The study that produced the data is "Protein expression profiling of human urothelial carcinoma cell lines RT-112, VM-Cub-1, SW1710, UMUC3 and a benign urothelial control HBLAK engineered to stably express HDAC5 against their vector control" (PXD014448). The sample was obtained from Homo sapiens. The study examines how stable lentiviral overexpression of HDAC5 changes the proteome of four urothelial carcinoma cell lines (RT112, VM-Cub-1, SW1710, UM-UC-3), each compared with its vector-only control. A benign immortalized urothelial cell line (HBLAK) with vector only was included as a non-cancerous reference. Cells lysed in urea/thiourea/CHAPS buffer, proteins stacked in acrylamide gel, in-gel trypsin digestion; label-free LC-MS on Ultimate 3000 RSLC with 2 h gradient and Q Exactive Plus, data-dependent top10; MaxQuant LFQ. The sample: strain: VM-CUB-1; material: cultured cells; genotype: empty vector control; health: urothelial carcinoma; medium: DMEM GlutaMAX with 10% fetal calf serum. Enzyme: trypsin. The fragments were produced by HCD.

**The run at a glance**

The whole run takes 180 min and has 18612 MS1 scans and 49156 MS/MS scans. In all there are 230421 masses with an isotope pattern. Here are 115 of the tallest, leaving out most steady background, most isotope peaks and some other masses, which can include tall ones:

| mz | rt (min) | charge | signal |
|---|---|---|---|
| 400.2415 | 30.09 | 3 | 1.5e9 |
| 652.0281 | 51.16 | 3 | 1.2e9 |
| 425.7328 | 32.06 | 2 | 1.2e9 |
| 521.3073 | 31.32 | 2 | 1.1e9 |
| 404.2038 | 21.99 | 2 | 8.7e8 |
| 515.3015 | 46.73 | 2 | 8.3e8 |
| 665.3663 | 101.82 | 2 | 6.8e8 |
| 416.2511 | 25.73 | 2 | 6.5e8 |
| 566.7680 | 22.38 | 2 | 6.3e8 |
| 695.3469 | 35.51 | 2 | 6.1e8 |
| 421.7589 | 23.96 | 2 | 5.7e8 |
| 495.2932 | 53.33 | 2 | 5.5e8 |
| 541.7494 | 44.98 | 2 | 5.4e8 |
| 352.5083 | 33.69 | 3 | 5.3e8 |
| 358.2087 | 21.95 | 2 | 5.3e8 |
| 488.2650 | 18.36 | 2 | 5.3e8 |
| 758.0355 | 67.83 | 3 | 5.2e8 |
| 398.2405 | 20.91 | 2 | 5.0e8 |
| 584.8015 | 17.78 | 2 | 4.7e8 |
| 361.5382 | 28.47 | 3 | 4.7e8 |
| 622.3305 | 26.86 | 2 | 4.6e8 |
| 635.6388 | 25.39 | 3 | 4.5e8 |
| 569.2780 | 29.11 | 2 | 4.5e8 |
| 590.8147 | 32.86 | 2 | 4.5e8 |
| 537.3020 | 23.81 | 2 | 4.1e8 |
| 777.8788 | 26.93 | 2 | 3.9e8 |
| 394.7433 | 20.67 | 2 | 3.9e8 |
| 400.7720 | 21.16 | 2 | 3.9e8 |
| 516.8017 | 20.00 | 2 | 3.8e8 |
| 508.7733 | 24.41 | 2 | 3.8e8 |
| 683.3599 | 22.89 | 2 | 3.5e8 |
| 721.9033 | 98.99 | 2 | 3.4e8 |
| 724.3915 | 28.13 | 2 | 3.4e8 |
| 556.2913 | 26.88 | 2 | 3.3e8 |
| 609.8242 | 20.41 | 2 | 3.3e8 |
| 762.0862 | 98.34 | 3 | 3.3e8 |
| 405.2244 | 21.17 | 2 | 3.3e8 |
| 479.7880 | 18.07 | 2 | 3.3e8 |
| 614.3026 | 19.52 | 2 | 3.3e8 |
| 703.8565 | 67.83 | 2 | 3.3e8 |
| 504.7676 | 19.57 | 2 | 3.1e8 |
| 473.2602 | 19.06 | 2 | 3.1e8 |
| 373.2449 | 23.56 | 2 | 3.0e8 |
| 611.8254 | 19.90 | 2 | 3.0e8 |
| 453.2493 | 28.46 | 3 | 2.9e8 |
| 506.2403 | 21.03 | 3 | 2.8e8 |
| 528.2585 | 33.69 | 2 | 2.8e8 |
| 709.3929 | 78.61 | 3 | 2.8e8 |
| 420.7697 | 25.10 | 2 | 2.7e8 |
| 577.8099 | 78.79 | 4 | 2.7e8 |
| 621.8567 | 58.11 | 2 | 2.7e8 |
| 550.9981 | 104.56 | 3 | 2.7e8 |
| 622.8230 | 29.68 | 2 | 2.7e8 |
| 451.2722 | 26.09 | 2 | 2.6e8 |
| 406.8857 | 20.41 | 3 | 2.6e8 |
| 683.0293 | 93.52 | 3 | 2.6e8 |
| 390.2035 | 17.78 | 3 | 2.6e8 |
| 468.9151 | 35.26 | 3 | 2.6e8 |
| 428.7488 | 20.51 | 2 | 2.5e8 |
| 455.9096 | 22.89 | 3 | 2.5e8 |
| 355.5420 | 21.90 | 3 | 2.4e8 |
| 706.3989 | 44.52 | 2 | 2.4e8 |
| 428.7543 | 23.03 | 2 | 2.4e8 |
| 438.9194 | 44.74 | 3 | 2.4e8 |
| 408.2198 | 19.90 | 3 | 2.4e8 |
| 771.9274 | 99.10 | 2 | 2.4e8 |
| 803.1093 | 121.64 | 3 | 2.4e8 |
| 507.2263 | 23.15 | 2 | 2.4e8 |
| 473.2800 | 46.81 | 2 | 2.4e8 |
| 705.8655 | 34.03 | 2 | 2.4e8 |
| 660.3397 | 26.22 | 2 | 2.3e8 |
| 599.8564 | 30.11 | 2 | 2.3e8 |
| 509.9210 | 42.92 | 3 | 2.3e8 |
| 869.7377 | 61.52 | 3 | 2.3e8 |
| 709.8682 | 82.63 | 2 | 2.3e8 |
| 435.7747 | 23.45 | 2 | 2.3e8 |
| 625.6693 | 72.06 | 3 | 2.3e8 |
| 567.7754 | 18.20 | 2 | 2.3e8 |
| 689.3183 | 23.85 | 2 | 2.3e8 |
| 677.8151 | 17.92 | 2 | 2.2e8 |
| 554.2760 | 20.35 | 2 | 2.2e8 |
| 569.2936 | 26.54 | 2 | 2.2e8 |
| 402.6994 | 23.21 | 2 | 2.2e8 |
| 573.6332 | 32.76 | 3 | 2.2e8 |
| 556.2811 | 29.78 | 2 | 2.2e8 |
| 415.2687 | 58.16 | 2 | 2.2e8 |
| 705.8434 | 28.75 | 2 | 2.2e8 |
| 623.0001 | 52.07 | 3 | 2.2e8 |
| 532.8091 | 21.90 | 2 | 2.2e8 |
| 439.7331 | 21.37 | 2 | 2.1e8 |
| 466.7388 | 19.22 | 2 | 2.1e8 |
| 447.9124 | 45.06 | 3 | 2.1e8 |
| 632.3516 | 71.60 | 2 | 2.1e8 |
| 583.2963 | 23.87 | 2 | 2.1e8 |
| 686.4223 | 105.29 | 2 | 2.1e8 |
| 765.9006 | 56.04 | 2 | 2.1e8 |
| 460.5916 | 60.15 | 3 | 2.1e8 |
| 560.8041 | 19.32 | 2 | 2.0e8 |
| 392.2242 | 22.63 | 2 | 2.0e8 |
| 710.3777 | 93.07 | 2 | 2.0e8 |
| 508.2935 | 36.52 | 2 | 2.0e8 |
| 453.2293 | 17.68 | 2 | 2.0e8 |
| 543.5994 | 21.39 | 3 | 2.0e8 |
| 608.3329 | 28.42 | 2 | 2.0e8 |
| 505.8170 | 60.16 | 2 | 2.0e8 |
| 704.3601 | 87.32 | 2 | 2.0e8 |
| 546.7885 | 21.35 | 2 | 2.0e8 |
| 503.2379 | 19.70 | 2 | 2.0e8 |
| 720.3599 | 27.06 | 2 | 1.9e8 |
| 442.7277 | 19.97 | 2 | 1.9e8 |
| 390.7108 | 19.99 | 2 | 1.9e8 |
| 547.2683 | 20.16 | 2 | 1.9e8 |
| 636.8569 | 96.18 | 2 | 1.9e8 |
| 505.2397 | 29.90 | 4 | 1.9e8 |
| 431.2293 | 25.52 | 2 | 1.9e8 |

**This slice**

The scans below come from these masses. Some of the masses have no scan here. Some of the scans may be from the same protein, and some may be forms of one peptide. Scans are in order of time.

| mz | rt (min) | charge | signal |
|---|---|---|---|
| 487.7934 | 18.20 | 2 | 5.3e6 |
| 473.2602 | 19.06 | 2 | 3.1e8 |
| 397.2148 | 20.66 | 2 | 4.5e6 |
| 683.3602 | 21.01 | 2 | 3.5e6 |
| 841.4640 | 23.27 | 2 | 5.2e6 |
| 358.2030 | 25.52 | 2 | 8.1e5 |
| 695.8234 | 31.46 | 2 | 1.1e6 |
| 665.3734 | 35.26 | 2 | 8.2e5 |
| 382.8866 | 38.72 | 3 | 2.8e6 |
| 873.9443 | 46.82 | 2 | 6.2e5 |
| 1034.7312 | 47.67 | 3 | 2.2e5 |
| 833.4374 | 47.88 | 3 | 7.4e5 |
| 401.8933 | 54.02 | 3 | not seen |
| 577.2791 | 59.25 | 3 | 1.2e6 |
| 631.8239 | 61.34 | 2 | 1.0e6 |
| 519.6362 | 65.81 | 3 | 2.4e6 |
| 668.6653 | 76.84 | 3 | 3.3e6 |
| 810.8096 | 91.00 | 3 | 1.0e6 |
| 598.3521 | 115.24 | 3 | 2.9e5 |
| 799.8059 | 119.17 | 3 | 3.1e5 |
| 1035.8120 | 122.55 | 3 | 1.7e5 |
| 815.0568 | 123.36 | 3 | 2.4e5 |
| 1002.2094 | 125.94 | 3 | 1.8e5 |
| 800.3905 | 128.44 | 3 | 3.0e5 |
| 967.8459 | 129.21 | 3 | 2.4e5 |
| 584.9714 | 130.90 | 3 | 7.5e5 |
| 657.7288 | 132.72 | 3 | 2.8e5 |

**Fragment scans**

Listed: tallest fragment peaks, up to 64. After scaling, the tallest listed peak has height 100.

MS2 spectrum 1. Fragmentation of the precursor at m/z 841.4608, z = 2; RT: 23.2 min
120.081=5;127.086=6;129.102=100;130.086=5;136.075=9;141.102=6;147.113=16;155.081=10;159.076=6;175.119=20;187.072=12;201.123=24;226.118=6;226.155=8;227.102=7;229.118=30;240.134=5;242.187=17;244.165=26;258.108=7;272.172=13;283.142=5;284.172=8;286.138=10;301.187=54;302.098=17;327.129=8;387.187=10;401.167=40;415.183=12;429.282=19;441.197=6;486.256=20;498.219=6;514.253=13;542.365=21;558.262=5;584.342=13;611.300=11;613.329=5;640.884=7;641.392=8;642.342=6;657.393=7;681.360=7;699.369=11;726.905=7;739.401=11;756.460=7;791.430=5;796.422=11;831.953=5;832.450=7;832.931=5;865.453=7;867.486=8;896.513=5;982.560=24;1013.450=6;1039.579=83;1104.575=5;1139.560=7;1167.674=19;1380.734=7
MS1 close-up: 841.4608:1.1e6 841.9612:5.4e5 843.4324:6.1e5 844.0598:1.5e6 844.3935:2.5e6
Peak assignments:
y1 +K: 147.113
y2 +P: 244.165
y3 +G: 301.187
y4 +K: 429.282
y5 +I: 542.365
y6 +D: 657.393
y7 +V: 756.460
y9 +PE: 982.560
y10 +G: 1039.579
y11 +K: 1167.674
y11^2: 584.342
y12^2 +L: 640.884
y14^2 +GD: 726.905
y15^2 +E: 791.430
b2 +VE: 229.118
b3 +G: 286.138
b4 +D: 401.167
b5 +L: 514.253
b6 +K: 642.342
b7 +G: 699.369
b8 +P: 796.422
b11 +EVD: 1139.560
b13 +IK: 1380.734
y1-18: 129.102
y1-17: 130.086
y2-18: 226.155
y8-18: 867.486
b7-18: 681.360
a2: 201.123
a5: 486.256
precursor-18^2: 831.953
precursor-17^2: 832.450
internal-GP-28: 127.086
internal-GP: 155.081
internal-EG-28: 159.076
internal-EG: 187.072
internal-PE: 227.102
internal-LK: 242.187
internal-EGD: 302.098
internal-EGDL: 415.183
internal-PEVD: 441.197
Assignment: VEGDLKGPEVDIKGPK with an M+1 precursor 0.90

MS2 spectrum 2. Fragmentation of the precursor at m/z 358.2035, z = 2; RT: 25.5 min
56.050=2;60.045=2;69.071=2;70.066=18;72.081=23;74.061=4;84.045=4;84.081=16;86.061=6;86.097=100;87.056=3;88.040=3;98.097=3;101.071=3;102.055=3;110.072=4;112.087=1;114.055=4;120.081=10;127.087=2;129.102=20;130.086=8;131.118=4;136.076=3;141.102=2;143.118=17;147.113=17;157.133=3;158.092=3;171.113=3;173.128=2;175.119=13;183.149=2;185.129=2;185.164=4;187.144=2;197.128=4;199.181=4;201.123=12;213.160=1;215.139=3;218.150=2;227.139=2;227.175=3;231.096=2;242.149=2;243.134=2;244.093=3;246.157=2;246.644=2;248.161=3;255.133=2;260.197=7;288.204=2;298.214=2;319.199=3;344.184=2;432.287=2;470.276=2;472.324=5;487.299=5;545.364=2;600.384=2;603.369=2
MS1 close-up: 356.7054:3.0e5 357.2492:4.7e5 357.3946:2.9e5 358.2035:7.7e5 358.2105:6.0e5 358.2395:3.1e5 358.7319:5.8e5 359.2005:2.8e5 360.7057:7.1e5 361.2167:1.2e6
Peak assignments: no assignments
Assignment: no reliable match

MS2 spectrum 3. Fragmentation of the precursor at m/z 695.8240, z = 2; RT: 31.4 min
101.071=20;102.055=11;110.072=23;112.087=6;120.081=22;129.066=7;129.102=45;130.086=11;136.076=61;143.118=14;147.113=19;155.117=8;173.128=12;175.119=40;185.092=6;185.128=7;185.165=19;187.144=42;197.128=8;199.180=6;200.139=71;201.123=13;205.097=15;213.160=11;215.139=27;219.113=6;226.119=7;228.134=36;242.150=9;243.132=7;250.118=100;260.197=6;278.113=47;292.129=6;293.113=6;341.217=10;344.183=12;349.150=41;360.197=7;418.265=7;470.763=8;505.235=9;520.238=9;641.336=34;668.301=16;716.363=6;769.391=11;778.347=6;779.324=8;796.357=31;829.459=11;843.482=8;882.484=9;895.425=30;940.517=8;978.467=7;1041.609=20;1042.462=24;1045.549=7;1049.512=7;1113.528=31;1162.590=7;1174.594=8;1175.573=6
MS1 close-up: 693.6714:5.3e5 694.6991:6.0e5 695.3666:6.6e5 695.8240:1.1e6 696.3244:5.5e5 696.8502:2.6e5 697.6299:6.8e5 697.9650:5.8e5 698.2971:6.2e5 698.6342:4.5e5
Peak assignments:
y1 +R: 175.119
y4 +SNE: 505.235
y5 +Y: 668.301
y6 +Q: 796.357
y7 +V: 895.425
y9 +AF: 1113.528
b2 +(cam)-GY: 278.113
b3 +A: 349.150
y6-18: 778.347
y6-17: 779.324
a2: 250.118
imm Q: 101.071
imm E: 102.055
imm R-17: 112.087
imm F: 120.081
imm Y: 136.076
Assignment: (cam)-GYAFVQYSNER 0.70

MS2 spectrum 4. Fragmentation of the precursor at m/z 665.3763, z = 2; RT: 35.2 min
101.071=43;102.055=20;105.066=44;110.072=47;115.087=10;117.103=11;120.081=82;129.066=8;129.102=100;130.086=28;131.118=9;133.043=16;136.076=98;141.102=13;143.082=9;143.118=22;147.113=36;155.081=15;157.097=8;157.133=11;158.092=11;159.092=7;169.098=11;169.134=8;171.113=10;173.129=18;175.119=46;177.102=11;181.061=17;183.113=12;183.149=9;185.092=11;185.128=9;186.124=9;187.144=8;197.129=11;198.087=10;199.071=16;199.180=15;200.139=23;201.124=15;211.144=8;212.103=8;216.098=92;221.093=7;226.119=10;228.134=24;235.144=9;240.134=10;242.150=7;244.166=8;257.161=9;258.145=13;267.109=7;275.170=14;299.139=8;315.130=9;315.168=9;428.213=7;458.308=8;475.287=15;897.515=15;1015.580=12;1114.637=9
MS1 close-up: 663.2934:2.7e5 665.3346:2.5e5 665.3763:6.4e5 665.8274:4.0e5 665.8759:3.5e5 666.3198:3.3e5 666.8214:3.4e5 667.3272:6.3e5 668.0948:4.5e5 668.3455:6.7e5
Peak assignments:
y1 +K: 147.113
y2 +Q: 275.170
y4 +TV: 475.287
y9: 1015.580
y10 +V: 1114.637
b2 +SQ: 216.098
b3 +V: 315.168
y1-18: 129.102
y1-17: 130.086
y2-18: 257.161
y2-17: 258.145
b2-18: 198.087
b2-17: 199.071
internal-DAQ: 315.130
internal-DAQL: 428.213
imm Q: 101.071
Assignment: SQVDAQLLTVQK 0.90

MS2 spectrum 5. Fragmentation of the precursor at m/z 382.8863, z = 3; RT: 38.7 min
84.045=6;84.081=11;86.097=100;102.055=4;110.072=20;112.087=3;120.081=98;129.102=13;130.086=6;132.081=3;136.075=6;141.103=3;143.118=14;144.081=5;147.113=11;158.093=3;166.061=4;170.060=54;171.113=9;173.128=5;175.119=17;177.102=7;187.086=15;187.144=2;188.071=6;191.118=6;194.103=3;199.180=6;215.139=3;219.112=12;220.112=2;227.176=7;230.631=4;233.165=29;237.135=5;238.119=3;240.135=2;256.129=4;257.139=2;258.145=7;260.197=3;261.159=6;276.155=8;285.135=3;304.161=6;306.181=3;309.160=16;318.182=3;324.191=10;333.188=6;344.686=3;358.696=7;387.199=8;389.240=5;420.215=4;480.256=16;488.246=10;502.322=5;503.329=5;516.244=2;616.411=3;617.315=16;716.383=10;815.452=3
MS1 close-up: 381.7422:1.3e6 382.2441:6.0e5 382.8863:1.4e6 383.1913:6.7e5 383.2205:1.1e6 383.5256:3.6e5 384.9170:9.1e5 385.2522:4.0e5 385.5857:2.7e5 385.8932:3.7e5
Peak assignments:
y1 +R: 175.119
y3 +AS: 333.188
y4 +F: 480.256
y5 +H: 617.315
y5^2: 309.160
y6 +V: 716.383
y6^2: 358.696
y7 +V: 815.452
b2 +LF: 261.159
y1-17: 158.093
a2: 233.165
internal-AV-28: 143.118
internal-AV: 171.113
internal-FA-28: 191.118
internal-FA: 219.112
internal-VH: 237.135
internal-HF-28: 257.139
internal-HF: 285.135
internal-FAV: 318.182
imm L/I: 86.097
imm H: 110.072
imm R-17: 112.087
imm F: 120.081
Assignment: LFAVVHFASR 0.99

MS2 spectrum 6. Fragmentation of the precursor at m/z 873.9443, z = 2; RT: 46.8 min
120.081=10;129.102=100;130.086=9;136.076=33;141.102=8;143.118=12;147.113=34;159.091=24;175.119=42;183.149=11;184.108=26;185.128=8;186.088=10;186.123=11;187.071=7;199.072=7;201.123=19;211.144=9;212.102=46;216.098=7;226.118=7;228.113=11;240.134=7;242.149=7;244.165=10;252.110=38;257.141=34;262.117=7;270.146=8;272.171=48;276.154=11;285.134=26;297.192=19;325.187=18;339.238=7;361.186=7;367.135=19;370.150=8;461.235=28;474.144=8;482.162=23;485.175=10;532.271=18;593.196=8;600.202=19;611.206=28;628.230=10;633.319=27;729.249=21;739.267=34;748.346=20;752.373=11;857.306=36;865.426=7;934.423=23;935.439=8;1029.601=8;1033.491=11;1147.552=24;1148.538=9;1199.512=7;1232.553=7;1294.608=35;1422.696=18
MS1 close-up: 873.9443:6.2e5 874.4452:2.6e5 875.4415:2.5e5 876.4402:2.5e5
Peak assignments:
y1 +K: 147.113
y2 +E: 276.154
y4 +GQ: 461.235
y5 +A: 532.271
y6 +T: 633.319
y7 +D: 748.346
y8 +W: 934.423
y9 +V: 1033.491
y11 +FN: 1294.608
y12 +K: 1422.696
b2 +(cam)-GP: 212.102
b3 +I: 325.187
y1-18: 129.102
y1-17: 130.086
a2: 184.108
a3: 297.192
precursor-17^2: 865.426
internal-PIK: 339.238
internal-FNV: 361.186
imm F: 120.081
imm W: 159.091
Assignment: (cam)-GPIKFNVWDTAGQEK 0.70

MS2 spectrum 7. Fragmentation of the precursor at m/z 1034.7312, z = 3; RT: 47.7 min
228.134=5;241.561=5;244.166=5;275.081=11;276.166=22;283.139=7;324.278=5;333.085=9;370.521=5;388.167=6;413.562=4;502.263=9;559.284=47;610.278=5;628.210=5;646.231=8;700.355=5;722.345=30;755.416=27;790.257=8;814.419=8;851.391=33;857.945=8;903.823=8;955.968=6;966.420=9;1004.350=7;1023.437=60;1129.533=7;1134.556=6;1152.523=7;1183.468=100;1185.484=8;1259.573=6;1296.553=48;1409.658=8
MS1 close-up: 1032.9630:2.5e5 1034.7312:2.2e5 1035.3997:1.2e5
Peak assignments:
y2 +TR: 276.166
y4 +PE: 502.263
y5 +G: 559.284
y6 +Y: 722.345
y7 +E: 851.391
y8 +D: 966.420
y9 +G: 1023.437
y10 +C(cam): 1183.468
y11 +I: 1296.553
b5: 646.231
b9: 1004.350
b14^2: 790.257
b16^2 +NL: 903.823
b2-18: 283.139
internal-NL: 228.134
internal-NC(cam): 275.081
internal-C(cam)GD: 333.085
internal-C(cam)NL: 388.167
Assignment: (cam)-DKDDDGGEDDDANC(cam)NLIC(cam)GDEYGPETR 0.65

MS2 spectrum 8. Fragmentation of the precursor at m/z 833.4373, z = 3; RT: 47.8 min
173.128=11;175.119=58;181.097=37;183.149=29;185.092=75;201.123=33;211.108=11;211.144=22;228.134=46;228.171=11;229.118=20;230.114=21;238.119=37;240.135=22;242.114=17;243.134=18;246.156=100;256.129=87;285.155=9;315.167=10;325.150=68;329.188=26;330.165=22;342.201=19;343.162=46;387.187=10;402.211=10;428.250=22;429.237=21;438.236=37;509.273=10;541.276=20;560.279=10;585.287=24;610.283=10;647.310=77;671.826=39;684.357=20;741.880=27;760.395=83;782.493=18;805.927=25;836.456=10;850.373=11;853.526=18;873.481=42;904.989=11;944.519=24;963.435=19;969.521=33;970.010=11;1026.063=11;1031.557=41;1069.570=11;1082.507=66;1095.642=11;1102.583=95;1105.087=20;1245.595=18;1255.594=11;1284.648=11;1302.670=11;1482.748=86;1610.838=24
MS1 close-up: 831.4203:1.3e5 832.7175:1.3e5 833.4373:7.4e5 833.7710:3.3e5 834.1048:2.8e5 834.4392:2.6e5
Peak assignments: no assignments
Assignment: none found

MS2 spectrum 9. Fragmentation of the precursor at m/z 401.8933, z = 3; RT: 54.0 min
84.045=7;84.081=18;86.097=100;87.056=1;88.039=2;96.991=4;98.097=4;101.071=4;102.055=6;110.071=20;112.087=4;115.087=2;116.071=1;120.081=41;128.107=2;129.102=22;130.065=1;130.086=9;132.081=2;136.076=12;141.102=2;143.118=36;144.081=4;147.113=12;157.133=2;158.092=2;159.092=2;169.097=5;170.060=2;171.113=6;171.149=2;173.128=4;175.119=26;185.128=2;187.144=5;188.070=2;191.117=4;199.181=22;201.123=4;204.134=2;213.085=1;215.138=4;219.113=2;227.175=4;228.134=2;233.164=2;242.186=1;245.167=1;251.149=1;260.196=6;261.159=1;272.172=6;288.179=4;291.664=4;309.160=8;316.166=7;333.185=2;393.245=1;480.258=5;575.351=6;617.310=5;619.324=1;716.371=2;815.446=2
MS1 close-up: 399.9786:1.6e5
Relative to scan 5, the neutral mass is about 57.02 Da heavier. Recurring here: scan 5's y1, y3, y4, y5, y5^2, y6 and y7.
Peak assignments:
y1 +R: 175.119
y3 +AS: 333.185
y4 +F: 480.258
y5 +H: 617.310
y5^2: 309.160
y6 +V: 716.371
y7 +V: 815.446
b1 +(cam)-L: 171.113
y1-17: 158.092
y3-17: 316.166
a1: 143.118
internal-FA-28: 191.117
internal-FA: 219.113
imm L/I: 86.097
imm H: 110.071
imm R-17: 112.087
imm F: 120.081
Assignment: (cam)-LFAVVHFASR 0.70

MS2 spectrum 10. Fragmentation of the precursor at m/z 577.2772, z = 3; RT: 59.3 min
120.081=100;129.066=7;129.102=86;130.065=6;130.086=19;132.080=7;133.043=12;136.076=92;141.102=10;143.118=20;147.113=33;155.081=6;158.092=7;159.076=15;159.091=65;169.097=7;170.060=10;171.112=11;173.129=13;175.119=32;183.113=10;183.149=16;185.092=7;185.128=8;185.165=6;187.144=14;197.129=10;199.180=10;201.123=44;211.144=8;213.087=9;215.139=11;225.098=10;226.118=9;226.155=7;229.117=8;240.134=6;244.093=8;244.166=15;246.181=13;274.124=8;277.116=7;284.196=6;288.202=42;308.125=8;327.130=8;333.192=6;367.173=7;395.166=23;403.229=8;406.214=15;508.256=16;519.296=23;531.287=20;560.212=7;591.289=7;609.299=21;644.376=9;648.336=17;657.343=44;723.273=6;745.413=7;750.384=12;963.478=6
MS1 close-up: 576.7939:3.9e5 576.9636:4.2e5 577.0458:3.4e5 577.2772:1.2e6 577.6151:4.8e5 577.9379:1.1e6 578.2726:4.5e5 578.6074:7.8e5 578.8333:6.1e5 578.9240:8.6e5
Peak assignments:
y1 +K: 147.113
y2 +V: 246.181
y3 +C(cam): 406.214
y4 +L: 519.296
y5 +E: 648.336
b4: 395.166
b5 +I: 508.256
b6 +T: 609.299
y1-18: 129.102
y1-17: 130.086
b6-18: 591.289
a2: 159.076
a4: 367.173
internal-PDN: 327.130
imm F: 120.081
imm C(cam): 133.043
Assignment: DAAHITPDNFELC(cam)VK 0.99

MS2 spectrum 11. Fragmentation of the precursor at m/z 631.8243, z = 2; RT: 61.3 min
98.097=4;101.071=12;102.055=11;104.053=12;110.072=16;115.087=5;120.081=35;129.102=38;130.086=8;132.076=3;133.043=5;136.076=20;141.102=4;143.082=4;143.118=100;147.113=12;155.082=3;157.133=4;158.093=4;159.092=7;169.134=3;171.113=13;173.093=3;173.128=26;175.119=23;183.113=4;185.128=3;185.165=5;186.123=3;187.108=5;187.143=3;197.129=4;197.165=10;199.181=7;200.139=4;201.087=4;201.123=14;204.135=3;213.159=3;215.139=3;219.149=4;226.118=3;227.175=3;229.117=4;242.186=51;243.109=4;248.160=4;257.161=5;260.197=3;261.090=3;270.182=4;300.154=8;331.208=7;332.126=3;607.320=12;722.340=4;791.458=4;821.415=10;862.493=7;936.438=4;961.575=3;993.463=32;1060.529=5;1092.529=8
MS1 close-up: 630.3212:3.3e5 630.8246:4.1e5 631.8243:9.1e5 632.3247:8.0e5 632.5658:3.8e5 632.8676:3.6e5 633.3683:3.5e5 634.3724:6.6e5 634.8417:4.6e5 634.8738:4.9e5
Peak assignments:
y1 +R: 175.119
y3 +GV: 331.208
y5 +FE: 607.320
y6 +D: 722.340
y7 +V: 821.415
y8 +D: 936.438
y9 +G: 993.463
y10 +V: 1092.529
b1 +(cam)-L: 171.113
b2 +V: 270.182
y1-17: 158.093
y2-17: 257.161
a1: 143.118
a2: 242.186
imm E: 102.055
imm F: 120.081
Assignment: (cam)-LVGDVDFEGVR 0.90

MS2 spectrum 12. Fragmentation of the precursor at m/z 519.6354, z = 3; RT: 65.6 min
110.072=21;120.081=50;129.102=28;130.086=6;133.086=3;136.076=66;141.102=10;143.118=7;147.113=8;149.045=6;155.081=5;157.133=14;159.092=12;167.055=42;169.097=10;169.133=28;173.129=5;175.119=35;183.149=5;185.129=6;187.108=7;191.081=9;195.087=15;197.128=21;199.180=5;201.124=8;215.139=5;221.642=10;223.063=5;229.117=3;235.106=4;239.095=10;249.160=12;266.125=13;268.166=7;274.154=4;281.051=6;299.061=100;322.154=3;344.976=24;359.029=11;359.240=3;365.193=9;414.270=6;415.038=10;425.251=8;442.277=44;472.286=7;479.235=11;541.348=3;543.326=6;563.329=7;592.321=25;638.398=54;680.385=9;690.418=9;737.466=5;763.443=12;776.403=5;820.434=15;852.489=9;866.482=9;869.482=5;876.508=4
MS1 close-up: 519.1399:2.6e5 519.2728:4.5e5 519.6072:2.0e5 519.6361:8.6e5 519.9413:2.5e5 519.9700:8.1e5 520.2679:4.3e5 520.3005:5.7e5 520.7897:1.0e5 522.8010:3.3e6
Peak assignments:
y1 +R: 175.119
y4 +PVA: 442.277
y4^2: 221.642
y5 +V: 541.348
y6 +P: 638.398
y7 +V: 737.466
y8 +D: 852.489
b2 +GH: 195.087
b3 +A: 266.125
b4 +V: 365.193
b5 +N: 479.235
b6 +L: 592.321
b8 +LD: 820.434
y4-17: 425.251
internal-PVA: 268.166
imm H: 110.072
Assignment: GHAVNLLDVPVPVAR 0.99
Looks chimeric with: IADFGWSVHAPSLR (3+, m/z 519.27): b2 185.129, y4 472.286, y5 543.326, y6 680.385, y8 866.482

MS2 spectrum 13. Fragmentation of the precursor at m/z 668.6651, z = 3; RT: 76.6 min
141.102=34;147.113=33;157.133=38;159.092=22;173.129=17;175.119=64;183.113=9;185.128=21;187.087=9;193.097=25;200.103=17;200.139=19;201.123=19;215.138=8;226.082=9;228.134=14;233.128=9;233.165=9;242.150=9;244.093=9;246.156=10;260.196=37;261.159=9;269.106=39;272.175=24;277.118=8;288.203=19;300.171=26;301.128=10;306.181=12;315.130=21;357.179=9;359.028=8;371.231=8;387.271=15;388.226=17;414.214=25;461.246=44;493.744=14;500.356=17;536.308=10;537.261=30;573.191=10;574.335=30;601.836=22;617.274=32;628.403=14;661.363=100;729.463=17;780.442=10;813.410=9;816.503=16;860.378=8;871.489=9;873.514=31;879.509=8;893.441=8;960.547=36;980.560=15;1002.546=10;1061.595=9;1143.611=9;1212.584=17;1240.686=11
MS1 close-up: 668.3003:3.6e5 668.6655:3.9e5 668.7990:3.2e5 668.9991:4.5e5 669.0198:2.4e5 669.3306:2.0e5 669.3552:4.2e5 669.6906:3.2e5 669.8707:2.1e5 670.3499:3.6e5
Peak assignments:
y1 +K: 147.113
y2 +I: 260.196
y4 +FE: 536.308
y6 +NY: 813.410
b2 +(cam)-IA: 242.150
y3-18: 371.231
Assignment: (cam)-IAQDLEMYGINYFEIK 0.25; alternatively IAQDLEM(cam)YGINYFEIK 0.05

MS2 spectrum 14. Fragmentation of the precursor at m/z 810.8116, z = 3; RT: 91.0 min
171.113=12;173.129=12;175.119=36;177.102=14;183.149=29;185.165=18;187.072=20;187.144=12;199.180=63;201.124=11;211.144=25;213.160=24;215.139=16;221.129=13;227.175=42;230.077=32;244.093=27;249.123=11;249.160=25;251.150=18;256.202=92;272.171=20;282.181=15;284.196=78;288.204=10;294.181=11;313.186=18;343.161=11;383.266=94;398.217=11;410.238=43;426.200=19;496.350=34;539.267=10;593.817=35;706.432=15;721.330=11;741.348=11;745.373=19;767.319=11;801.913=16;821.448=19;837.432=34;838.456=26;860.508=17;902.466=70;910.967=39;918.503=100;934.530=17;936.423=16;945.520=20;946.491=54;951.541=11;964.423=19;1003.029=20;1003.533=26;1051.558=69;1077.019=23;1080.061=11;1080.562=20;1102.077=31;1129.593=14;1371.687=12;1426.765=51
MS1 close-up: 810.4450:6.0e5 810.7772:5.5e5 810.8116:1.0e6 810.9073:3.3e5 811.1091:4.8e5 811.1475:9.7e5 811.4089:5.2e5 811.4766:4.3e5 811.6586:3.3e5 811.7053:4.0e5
Peak assignments:
y1 +R: 175.119
y9: 902.466
y11 +NI: 1129.593
y14 +PTV: 1426.765
y16^2 +SK: 821.448
y18^2 +PP: 918.503
b1 +(cam)-L: 171.113
b2 +I: 284.196
b3 +V: 383.266
b4 +L: 496.350
a2: 256.202
internal-VPP: 294.181
internal-PSK: 313.186
internal-PSSA: 343.161
internal-PPSK: 410.238
Assignment: (cam)-LIVLVPPSKPTVNIPSSATIGNR 0.40

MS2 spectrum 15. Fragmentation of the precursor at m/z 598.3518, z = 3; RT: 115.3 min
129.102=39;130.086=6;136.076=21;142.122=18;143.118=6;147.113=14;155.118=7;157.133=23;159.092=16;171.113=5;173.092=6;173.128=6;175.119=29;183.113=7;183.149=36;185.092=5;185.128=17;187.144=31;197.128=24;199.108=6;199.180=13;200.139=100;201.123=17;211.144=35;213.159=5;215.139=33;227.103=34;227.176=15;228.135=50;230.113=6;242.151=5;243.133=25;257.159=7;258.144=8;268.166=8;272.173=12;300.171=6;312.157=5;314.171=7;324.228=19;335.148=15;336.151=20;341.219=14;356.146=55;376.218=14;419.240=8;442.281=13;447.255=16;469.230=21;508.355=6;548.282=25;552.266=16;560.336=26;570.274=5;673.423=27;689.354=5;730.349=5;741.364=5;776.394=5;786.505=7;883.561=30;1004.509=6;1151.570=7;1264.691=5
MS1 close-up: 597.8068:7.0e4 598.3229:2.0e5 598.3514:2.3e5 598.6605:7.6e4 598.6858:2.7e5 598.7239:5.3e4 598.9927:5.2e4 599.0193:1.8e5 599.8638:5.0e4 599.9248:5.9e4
Peak assignments:
y1 +K: 147.113
y3 +TQ: 376.218
y4 +A: 447.255
y5 +L: 560.336
y6 +I: 673.423
y7 +L: 786.505
y8 +P: 883.561
y8^2: 442.281
b2 +(cam)-GL: 228.135
b3 +L: 341.219
y1-18: 129.102
y1-17: 130.086
y2-18: 257.159
y2-17: 258.144
a2: 200.139
internal-LLP: 324.228
internal-PEE: 356.146
internal-LPEE: 469.230
internal-PEELT: 570.274
Assignment: (cam)-GLLPEELTPLILATQK 0.75

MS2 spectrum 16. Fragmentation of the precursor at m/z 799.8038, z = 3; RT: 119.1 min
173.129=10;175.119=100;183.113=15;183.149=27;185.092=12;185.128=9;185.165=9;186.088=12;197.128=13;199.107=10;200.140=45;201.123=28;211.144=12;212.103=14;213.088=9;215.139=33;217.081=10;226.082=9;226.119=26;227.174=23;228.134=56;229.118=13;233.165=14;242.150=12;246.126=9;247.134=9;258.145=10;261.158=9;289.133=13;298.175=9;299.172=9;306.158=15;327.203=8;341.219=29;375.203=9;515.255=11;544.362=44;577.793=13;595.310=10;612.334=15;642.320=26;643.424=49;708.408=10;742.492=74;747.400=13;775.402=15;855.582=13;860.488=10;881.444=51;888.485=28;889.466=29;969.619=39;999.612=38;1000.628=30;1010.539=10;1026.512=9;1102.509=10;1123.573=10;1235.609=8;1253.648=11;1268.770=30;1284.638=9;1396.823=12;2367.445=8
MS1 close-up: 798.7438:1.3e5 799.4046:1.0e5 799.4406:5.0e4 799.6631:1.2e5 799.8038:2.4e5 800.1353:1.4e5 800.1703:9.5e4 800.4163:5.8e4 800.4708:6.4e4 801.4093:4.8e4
Peak assignments:
y1 +R: 175.119
y5: 544.362
y6 +V: 643.424
y7 +V: 742.492
y8 +I: 855.582
y9 +N: 969.619
y12 +GEI: 1268.770
y13 +Q: 1396.823
b5: 612.334
b6 +Y: 775.402
b7 +I: 888.485
y3-17^2: 200.140
b5-17: 595.310
a2: 229.118
a6: 747.400
a7: 860.488
internal-VGA: 228.134
internal-GAI: 242.150
internal-IQG: 299.172
internal-NIV: 327.203
internal-INI: 341.219
Assignment: (ac)-VDKNIYIIQGEINIVVGAIKR 0.99

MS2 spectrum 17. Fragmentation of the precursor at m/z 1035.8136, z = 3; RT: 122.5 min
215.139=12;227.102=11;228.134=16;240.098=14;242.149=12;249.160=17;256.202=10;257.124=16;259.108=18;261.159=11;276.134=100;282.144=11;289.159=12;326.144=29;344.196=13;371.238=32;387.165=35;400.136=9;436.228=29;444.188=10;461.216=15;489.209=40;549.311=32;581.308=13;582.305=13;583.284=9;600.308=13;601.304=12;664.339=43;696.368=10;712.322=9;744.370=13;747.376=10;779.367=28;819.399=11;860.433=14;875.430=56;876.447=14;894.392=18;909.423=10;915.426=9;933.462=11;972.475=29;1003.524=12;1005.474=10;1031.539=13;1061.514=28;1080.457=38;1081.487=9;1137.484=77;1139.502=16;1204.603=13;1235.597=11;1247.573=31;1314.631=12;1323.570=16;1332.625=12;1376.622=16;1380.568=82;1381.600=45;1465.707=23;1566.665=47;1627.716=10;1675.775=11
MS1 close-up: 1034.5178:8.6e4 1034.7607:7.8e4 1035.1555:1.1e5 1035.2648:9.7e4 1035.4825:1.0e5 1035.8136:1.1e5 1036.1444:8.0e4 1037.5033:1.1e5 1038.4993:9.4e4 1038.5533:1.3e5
Peak assignments:
y2 +NR: 289.159
y3 +F: 436.228
y4 +I: 549.311
y5 +D: 664.339
y6 +D: 779.367
y7 +D: 894.392
y9 +GE: 1080.457
y10 +G: 1137.484
y11 +W: 1323.570
y12 +G: 1380.568
y13 +W: 1566.665
b2 +QQ: 257.124
b2-17: 240.098
b3-17: 387.165
b5-18: 600.308
b5-17: 601.304
b9-18: 1031.539
internal-PNN: 326.144
internal-PNNY: 489.209
Assignment: QQFLTINGFPNNYWGWGGEDDDIFNR with an M+2 precursor 0.75; alternatively QQFLTIN(deam)GFPNNYWGWGGEDDDIFNR with an M+1 precursor 0.05

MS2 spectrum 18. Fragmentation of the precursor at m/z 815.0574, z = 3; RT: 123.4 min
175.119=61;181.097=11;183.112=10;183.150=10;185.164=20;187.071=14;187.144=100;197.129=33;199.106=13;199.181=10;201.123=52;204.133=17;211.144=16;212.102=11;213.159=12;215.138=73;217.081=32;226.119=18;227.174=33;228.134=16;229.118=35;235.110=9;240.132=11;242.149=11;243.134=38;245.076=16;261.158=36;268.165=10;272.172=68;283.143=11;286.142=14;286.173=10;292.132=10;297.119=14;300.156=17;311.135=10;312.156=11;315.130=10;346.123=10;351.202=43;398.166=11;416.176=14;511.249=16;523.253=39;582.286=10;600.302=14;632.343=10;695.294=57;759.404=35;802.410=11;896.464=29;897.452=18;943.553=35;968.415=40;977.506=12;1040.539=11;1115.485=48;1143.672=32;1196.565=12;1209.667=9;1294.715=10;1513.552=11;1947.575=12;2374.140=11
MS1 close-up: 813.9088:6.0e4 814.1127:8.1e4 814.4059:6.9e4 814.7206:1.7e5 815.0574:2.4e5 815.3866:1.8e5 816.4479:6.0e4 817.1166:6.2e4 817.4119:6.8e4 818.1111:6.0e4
Peak assignments:
y2 +GK: 204.133
y3 +F: 351.202
y5 +GD: 523.253
y7 +GD: 695.294
y9 +SW: 968.415
y10 +F: 1115.485
b2 +DA: 187.071
b3 +Q: 315.130
b4 +T: 416.176
b6 +LA: 600.302
y6-17^2: 311.135
b3-18: 297.119
b4-18: 398.166
b5-18: 511.249
b6-18: 582.286
internal-EGL: 300.156
internal-TDE: 346.123
Assignment: DAQTLALTDEGLVFSWGDGDFGK with an M+1 precursor 0.90

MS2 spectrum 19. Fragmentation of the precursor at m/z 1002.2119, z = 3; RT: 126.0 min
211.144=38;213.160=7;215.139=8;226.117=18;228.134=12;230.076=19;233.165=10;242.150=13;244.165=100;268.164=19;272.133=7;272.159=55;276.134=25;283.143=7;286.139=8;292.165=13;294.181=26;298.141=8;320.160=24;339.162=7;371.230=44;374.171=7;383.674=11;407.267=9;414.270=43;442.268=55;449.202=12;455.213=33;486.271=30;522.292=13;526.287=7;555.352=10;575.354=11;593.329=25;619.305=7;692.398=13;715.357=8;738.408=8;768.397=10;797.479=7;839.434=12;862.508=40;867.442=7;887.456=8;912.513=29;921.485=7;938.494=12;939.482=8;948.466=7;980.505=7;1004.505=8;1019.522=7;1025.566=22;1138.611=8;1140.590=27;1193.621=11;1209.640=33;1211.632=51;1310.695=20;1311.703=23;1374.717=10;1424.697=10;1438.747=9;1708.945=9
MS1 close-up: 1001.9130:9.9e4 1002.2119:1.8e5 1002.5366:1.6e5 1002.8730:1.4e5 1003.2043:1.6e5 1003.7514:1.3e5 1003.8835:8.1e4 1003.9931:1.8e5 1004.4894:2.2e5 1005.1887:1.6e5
Peak assignments:
y2 +FK: 294.181
y3 +L: 407.267
y4 +D: 522.292
y5 +A: 593.329
y6 +V: 692.398
y8 +GI: 862.508
y9 +Y: 1025.566
y10 +D: 1140.590
y11 +A: 1211.632
y12 +V: 1310.695
y13 +Q: 1438.747
b2 +(cam)-TI: 272.159
b3 +V: 371.230
b4 +A: 442.268
b5 +I: 555.352
b7 +NK: 797.479
b8 +D: 912.513
b10 +PE: 1138.611
b11 +A: 1209.640
y11-18: 1193.621
b15-17^2: 839.434
a2: 244.165
a4: 414.270
internal-PI: 211.144
internal-IV: 213.160
internal-IN: 228.134
internal-FQ: 276.134
internal-VAD: 286.139
internal-PEA: 298.141
internal-VADY: 449.202
internal-PIFQ: 486.271
y12 M+1: 1311.703
Assignment: (cam)-TIVAINKDPEAPIFQVADYGIVADLFK 0.75

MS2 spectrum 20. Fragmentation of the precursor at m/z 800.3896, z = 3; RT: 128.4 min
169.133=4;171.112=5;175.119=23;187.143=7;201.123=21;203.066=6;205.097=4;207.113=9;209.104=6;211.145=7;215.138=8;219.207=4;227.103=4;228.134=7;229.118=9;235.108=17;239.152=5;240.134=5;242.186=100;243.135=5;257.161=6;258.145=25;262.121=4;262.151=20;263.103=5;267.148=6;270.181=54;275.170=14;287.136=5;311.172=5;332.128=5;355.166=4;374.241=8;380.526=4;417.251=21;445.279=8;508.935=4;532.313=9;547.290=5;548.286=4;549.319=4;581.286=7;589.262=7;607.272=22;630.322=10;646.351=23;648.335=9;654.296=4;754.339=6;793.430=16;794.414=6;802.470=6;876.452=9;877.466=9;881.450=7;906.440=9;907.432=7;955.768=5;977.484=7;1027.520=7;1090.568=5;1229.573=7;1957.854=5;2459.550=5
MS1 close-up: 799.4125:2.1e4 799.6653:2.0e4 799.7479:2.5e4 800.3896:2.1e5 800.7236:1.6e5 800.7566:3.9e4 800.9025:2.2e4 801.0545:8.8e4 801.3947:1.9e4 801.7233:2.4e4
Peak assignments:
y2 +QK: 275.170
y3 +V: 374.241
y4 +A: 445.279
y5 +S: 532.313
y6 +N: 646.351
y7 +F: 793.430
y9 +SF: 1027.520
y11 +SD: 1229.573
b2 +(cam)-VI: 270.181
b3 +F: 417.251
b6 +SGS: 648.335
b8 +LD: 876.452
y2-18: 257.161
y2-17: 258.145
b6-18: 630.322
a2: 242.186
internal-AV: 171.112
internal-SL: 201.123
internal-SD: 203.066
internal-FS-28: 207.113
internal-VQ: 228.134
internal-LD: 229.118
internal-FS: 235.108
internal-FN: 262.121
internal-DF: 263.103
Assignment: (cam)-VIFSGSLDFFSDSFFNSAVQK 0.70

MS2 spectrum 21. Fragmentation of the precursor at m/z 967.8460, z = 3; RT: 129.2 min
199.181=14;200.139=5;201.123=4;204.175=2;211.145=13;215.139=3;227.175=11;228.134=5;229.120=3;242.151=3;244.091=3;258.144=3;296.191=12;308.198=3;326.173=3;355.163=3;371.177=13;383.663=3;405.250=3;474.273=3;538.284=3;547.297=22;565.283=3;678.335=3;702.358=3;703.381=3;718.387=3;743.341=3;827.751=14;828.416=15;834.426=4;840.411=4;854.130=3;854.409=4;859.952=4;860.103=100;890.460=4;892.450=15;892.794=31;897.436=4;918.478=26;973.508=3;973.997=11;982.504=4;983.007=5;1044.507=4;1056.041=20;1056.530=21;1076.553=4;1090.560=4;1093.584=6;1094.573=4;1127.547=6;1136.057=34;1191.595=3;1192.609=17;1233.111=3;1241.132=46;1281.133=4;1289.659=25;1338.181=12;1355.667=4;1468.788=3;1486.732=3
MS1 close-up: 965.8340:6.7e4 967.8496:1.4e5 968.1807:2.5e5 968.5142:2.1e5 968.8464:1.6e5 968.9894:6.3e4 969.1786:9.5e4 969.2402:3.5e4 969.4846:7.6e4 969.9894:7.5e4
Peak assignments:
y4^2: 296.191
y8: 1093.584
y8^2: 547.297
y15^2: 918.478
y16^2 +Q: 982.504
y17^2 +F: 1056.041
y18^2 +C(cam): 1136.057
y19^2 +I: 1192.609
y20^2 +P: 1241.132
y21^2 +P: 1289.659
y21^3: 860.103
y22^2 +P: 1338.181
y22^3: 892.450
b2 +LL: 227.175
y5-17: 703.381
y6-17: 834.426
y8-17: 1076.553
y8-18^2: 538.284
y9-17: 1191.595
y16-18^2: 973.508
y16-17^2: 973.997
y18-17^2: 1127.547
y21-17^2: 1281.133
a2: 199.181
internal-VQ-28: 200.139
internal-LP: 211.145
internal-VQ: 228.134
internal-LPP: 308.198
internal-PIC(cam): 371.177
internal-LPPP: 405.250
internal-FVQV: 474.273
internal-PPPIC(cam): 565.283
y16^2 M+1: 983.007
Assignment: LLPPPIC(cam)FQGPFVQVDELMEIFRR 0.90

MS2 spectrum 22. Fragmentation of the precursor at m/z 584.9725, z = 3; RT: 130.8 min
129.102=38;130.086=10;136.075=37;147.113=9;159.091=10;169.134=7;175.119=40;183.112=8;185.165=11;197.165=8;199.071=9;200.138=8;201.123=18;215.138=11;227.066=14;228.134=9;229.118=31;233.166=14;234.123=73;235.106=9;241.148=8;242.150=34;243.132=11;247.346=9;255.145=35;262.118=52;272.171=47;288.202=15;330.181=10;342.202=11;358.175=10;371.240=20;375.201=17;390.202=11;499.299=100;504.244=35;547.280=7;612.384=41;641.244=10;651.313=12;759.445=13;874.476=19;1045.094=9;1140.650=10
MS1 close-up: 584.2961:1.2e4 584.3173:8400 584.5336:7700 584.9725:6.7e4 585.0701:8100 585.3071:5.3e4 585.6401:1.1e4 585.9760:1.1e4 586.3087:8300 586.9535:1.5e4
Peak assignments:
y1 +R: 175.119
y2 +P: 272.171
y3 +V: 371.240
y4 +Q: 499.299
y5 +I: 612.384
y6 +F: 759.445
y7 +D: 874.476
b2 +(cam)-GF: 262.118
b3 +L: 375.201
b4 +E: 504.244
b5 +F: 651.313
y2-17: 255.145
a2: 234.123
internal-QV-28: 200.138
internal-VE-28: 201.123
internal-LE-28: 215.138
internal-QV: 228.134
internal-VE: 229.118
internal-IQ: 242.150
internal-LE: 243.132
internal-FLE: 390.202
Assignment: (cam)-GFLEFVEDFIQVPR 0.75

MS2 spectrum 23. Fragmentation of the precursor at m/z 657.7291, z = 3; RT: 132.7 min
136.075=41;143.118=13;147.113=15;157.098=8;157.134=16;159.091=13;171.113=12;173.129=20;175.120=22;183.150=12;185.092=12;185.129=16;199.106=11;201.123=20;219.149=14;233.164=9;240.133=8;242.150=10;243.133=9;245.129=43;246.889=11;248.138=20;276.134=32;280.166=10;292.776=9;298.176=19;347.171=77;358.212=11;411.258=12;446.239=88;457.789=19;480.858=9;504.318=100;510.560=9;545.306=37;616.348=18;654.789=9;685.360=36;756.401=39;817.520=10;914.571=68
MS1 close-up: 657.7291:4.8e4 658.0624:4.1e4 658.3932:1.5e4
Peak assignments:
y1 +K: 147.113
y4 +PFL: 504.318
y7 +SLL: 817.520
y8 +P: 914.571
y8^2: 457.789
b2 +(cam)-AF: 276.134
b3 +A: 347.171
b4 +V: 446.239
b5 +V: 545.306
b6 +A: 616.348
b7-18: 685.360
b8-18: 756.401
a2: 248.138
internal-AV-28: 143.118
internal-PS-28: 157.098
internal-AL-28: 157.134
internal-AV: 171.113
internal-SL-28: 173.129
internal-PS: 185.092
internal-AL: 185.129
internal-SL: 201.123
internal-ALG: 242.150
internal-PF: 245.129
internal-IPS-18: 280.166
internal-IPS: 298.176
internal-LPF: 358.212
internal-IPSL: 411.258
Assignment: (cam)-AFAVVASALGIPSLLPFLK 0.75

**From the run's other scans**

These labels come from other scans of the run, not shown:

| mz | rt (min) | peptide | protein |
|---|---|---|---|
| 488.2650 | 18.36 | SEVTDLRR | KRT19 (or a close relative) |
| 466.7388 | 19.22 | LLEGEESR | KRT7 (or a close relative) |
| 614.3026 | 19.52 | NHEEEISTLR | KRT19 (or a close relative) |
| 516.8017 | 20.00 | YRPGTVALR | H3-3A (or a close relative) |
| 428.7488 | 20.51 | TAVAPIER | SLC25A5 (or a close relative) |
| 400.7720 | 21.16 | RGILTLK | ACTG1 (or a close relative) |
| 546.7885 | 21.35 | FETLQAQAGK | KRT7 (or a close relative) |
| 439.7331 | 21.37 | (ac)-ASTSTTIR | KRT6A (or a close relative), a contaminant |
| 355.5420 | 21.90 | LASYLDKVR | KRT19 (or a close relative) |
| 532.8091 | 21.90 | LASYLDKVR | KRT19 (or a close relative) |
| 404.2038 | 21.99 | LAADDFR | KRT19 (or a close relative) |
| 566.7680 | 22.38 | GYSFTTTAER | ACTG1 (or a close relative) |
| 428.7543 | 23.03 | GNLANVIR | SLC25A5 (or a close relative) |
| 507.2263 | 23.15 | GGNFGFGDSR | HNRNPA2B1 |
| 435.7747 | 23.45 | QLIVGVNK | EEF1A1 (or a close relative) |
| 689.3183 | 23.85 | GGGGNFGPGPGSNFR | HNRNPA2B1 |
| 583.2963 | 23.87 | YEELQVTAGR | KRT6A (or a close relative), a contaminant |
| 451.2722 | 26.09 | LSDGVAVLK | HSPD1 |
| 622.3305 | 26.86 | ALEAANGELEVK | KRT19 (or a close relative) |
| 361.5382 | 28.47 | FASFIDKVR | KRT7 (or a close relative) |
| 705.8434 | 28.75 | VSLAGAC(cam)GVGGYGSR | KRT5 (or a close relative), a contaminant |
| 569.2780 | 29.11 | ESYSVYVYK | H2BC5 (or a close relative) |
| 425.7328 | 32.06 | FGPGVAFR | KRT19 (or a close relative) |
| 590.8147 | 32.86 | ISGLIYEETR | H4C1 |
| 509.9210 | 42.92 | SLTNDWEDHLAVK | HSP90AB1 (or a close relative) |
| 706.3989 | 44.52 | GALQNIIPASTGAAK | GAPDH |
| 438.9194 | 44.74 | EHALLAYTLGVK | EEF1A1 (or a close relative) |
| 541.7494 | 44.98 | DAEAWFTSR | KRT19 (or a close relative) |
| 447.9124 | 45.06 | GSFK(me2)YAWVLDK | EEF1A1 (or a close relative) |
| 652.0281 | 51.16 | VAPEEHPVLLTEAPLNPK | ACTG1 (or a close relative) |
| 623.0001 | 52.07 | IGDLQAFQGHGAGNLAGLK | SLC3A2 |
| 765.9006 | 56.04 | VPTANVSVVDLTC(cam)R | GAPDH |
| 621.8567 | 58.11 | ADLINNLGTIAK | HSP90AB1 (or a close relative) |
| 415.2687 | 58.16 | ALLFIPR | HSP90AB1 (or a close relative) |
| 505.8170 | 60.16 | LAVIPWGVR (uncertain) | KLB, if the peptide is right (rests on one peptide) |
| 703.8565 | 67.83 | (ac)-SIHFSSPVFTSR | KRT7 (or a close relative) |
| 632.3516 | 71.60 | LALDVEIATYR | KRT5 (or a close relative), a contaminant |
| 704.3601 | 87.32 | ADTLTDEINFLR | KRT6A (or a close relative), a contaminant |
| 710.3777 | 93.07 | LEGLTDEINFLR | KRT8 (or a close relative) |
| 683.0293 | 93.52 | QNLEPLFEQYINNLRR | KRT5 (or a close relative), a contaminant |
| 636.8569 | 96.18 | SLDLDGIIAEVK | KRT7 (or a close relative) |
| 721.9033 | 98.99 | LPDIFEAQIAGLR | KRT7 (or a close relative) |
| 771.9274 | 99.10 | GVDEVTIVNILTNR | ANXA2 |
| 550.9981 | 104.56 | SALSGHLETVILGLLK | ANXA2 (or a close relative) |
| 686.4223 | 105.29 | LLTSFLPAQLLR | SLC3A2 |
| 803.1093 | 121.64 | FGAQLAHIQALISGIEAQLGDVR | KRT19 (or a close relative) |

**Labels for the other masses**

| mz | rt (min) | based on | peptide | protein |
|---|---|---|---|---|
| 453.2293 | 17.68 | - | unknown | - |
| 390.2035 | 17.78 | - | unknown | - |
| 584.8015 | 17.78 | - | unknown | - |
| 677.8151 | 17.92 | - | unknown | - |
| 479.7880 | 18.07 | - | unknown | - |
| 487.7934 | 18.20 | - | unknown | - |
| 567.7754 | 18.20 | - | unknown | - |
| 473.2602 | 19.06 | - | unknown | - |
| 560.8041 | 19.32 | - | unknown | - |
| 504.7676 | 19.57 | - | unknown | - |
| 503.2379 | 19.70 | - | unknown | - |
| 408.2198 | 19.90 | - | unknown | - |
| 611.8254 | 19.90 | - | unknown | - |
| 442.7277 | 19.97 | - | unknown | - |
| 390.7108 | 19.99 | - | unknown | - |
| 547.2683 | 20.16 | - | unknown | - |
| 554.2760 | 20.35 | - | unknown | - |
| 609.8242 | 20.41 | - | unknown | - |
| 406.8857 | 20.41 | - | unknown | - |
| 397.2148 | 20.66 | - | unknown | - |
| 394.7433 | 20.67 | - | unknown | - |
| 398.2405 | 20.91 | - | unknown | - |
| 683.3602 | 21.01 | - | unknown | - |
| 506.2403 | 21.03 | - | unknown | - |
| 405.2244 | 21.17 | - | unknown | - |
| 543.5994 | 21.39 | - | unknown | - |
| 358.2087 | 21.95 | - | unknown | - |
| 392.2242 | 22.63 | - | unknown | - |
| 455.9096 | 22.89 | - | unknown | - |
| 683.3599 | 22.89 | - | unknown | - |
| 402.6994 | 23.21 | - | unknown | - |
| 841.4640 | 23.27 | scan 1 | VEGDLKGPEVDIKGPK with an M+1 precursor | AHNAK |
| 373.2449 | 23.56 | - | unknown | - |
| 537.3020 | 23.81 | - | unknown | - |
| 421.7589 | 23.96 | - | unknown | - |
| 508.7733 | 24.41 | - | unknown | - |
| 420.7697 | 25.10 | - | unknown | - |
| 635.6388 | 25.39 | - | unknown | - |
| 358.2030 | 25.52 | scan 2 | unknown | - |
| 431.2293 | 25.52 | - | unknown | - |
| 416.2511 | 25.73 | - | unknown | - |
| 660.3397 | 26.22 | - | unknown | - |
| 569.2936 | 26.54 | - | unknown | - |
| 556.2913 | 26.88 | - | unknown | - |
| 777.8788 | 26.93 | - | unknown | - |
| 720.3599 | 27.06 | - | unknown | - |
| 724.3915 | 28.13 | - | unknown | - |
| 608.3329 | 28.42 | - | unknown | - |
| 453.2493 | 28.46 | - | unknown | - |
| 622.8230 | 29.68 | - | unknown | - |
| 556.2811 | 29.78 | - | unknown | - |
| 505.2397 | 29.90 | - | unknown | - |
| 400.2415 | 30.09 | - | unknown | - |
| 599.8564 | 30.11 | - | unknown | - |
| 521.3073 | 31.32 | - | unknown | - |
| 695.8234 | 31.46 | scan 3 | (cam)-GYAFVQYSNER (uncertain) | RALY, if the peptide is right |
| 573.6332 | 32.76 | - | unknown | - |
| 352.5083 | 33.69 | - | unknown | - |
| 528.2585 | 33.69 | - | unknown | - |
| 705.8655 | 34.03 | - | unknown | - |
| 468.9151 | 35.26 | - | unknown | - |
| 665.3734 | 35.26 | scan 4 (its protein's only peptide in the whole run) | SQVDAQLLTVQK | RNF40 (rests on one peptide) |
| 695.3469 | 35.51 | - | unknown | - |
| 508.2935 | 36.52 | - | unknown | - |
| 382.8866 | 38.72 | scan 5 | LFAVVHFASR | MRPL21 |
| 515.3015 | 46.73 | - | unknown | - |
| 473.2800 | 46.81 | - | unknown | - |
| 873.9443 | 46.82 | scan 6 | (cam)-GPIKFNVWDTAGQEK (uncertain) | RAN, if the peptide is right |
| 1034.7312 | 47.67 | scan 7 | (cam)-DKDDDGGEDDDANC(cam)NLIC(cam)GDEYGPETR (uncertain) | DHX9, if the peptide is right |
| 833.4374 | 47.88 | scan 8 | unknown | - |
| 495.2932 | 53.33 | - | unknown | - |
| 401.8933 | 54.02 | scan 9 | (cam)-LFAVVHFASR (uncertain) | MRPL21, if the peptide is right |
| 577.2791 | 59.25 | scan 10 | DAAHITPDNFELC(cam)VK | GBF1 |
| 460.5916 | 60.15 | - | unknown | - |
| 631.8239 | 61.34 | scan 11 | (cam)-LVGDVDFEGVR | MTHFD2 |
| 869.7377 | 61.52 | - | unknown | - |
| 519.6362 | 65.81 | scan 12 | GHAVNLLDVPVPVAR | DNM1L |
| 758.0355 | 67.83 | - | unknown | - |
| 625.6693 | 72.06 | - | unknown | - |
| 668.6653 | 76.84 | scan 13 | (cam)-IAQDLEMYGINYFEIK (only a guess) | EZR, if the peptide is right |
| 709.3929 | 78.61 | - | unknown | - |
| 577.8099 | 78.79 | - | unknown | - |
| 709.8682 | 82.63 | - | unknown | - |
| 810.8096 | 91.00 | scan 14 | (cam)-LIVLVPPSKPTVNIPSSATIGNR (only a guess) | F11R, if the peptide is right |
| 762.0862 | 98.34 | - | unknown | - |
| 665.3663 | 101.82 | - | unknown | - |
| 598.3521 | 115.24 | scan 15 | (cam)-GLLPEELTPLILATQK (uncertain) | ETFA, if the peptide is right |
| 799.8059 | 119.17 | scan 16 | (ac)-VDKNIYIIQGEINIVVGAIKR | GBF1 |
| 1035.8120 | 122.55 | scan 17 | QQFLTINGFPNNYWGWGGEDDDIFNR with an M+2 precursor (uncertain) | B4GALT1 |
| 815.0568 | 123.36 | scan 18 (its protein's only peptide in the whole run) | DAQTLALTDEGLVFSWGDGDFGK with an M+1 precursor | HERC2 (rests on one peptide) |
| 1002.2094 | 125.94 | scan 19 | (cam)-TIVAINKDPEAPIFQVADYGIVADLFK (uncertain) | ETFA, if the peptide is right |
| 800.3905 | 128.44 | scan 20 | (cam)-VIFSGSLDFFSDSFFNSAVQK (uncertain) | DDOST, if the peptide is right |
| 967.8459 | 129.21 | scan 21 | LLPPPIC(cam)FQGPFVQVDELMEIFRR | CSTF3 |
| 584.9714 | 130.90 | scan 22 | (cam)-GFLEFVEDFIQVPR (uncertain) | FXR1, if the peptide is right |
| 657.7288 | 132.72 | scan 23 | (cam)-AFAVVASALGIPSLLPFLK (uncertain) | SF3B1, if the peptide is right |

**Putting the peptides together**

- Scans 10 and 16: 2 peptides of Golgi-specific brefeldin A-resistance guanine nucleotide exchange factor 1 (GBF1, Q92538). These scans cover residues 2-22 and 1403-1417 of its 1860 residues.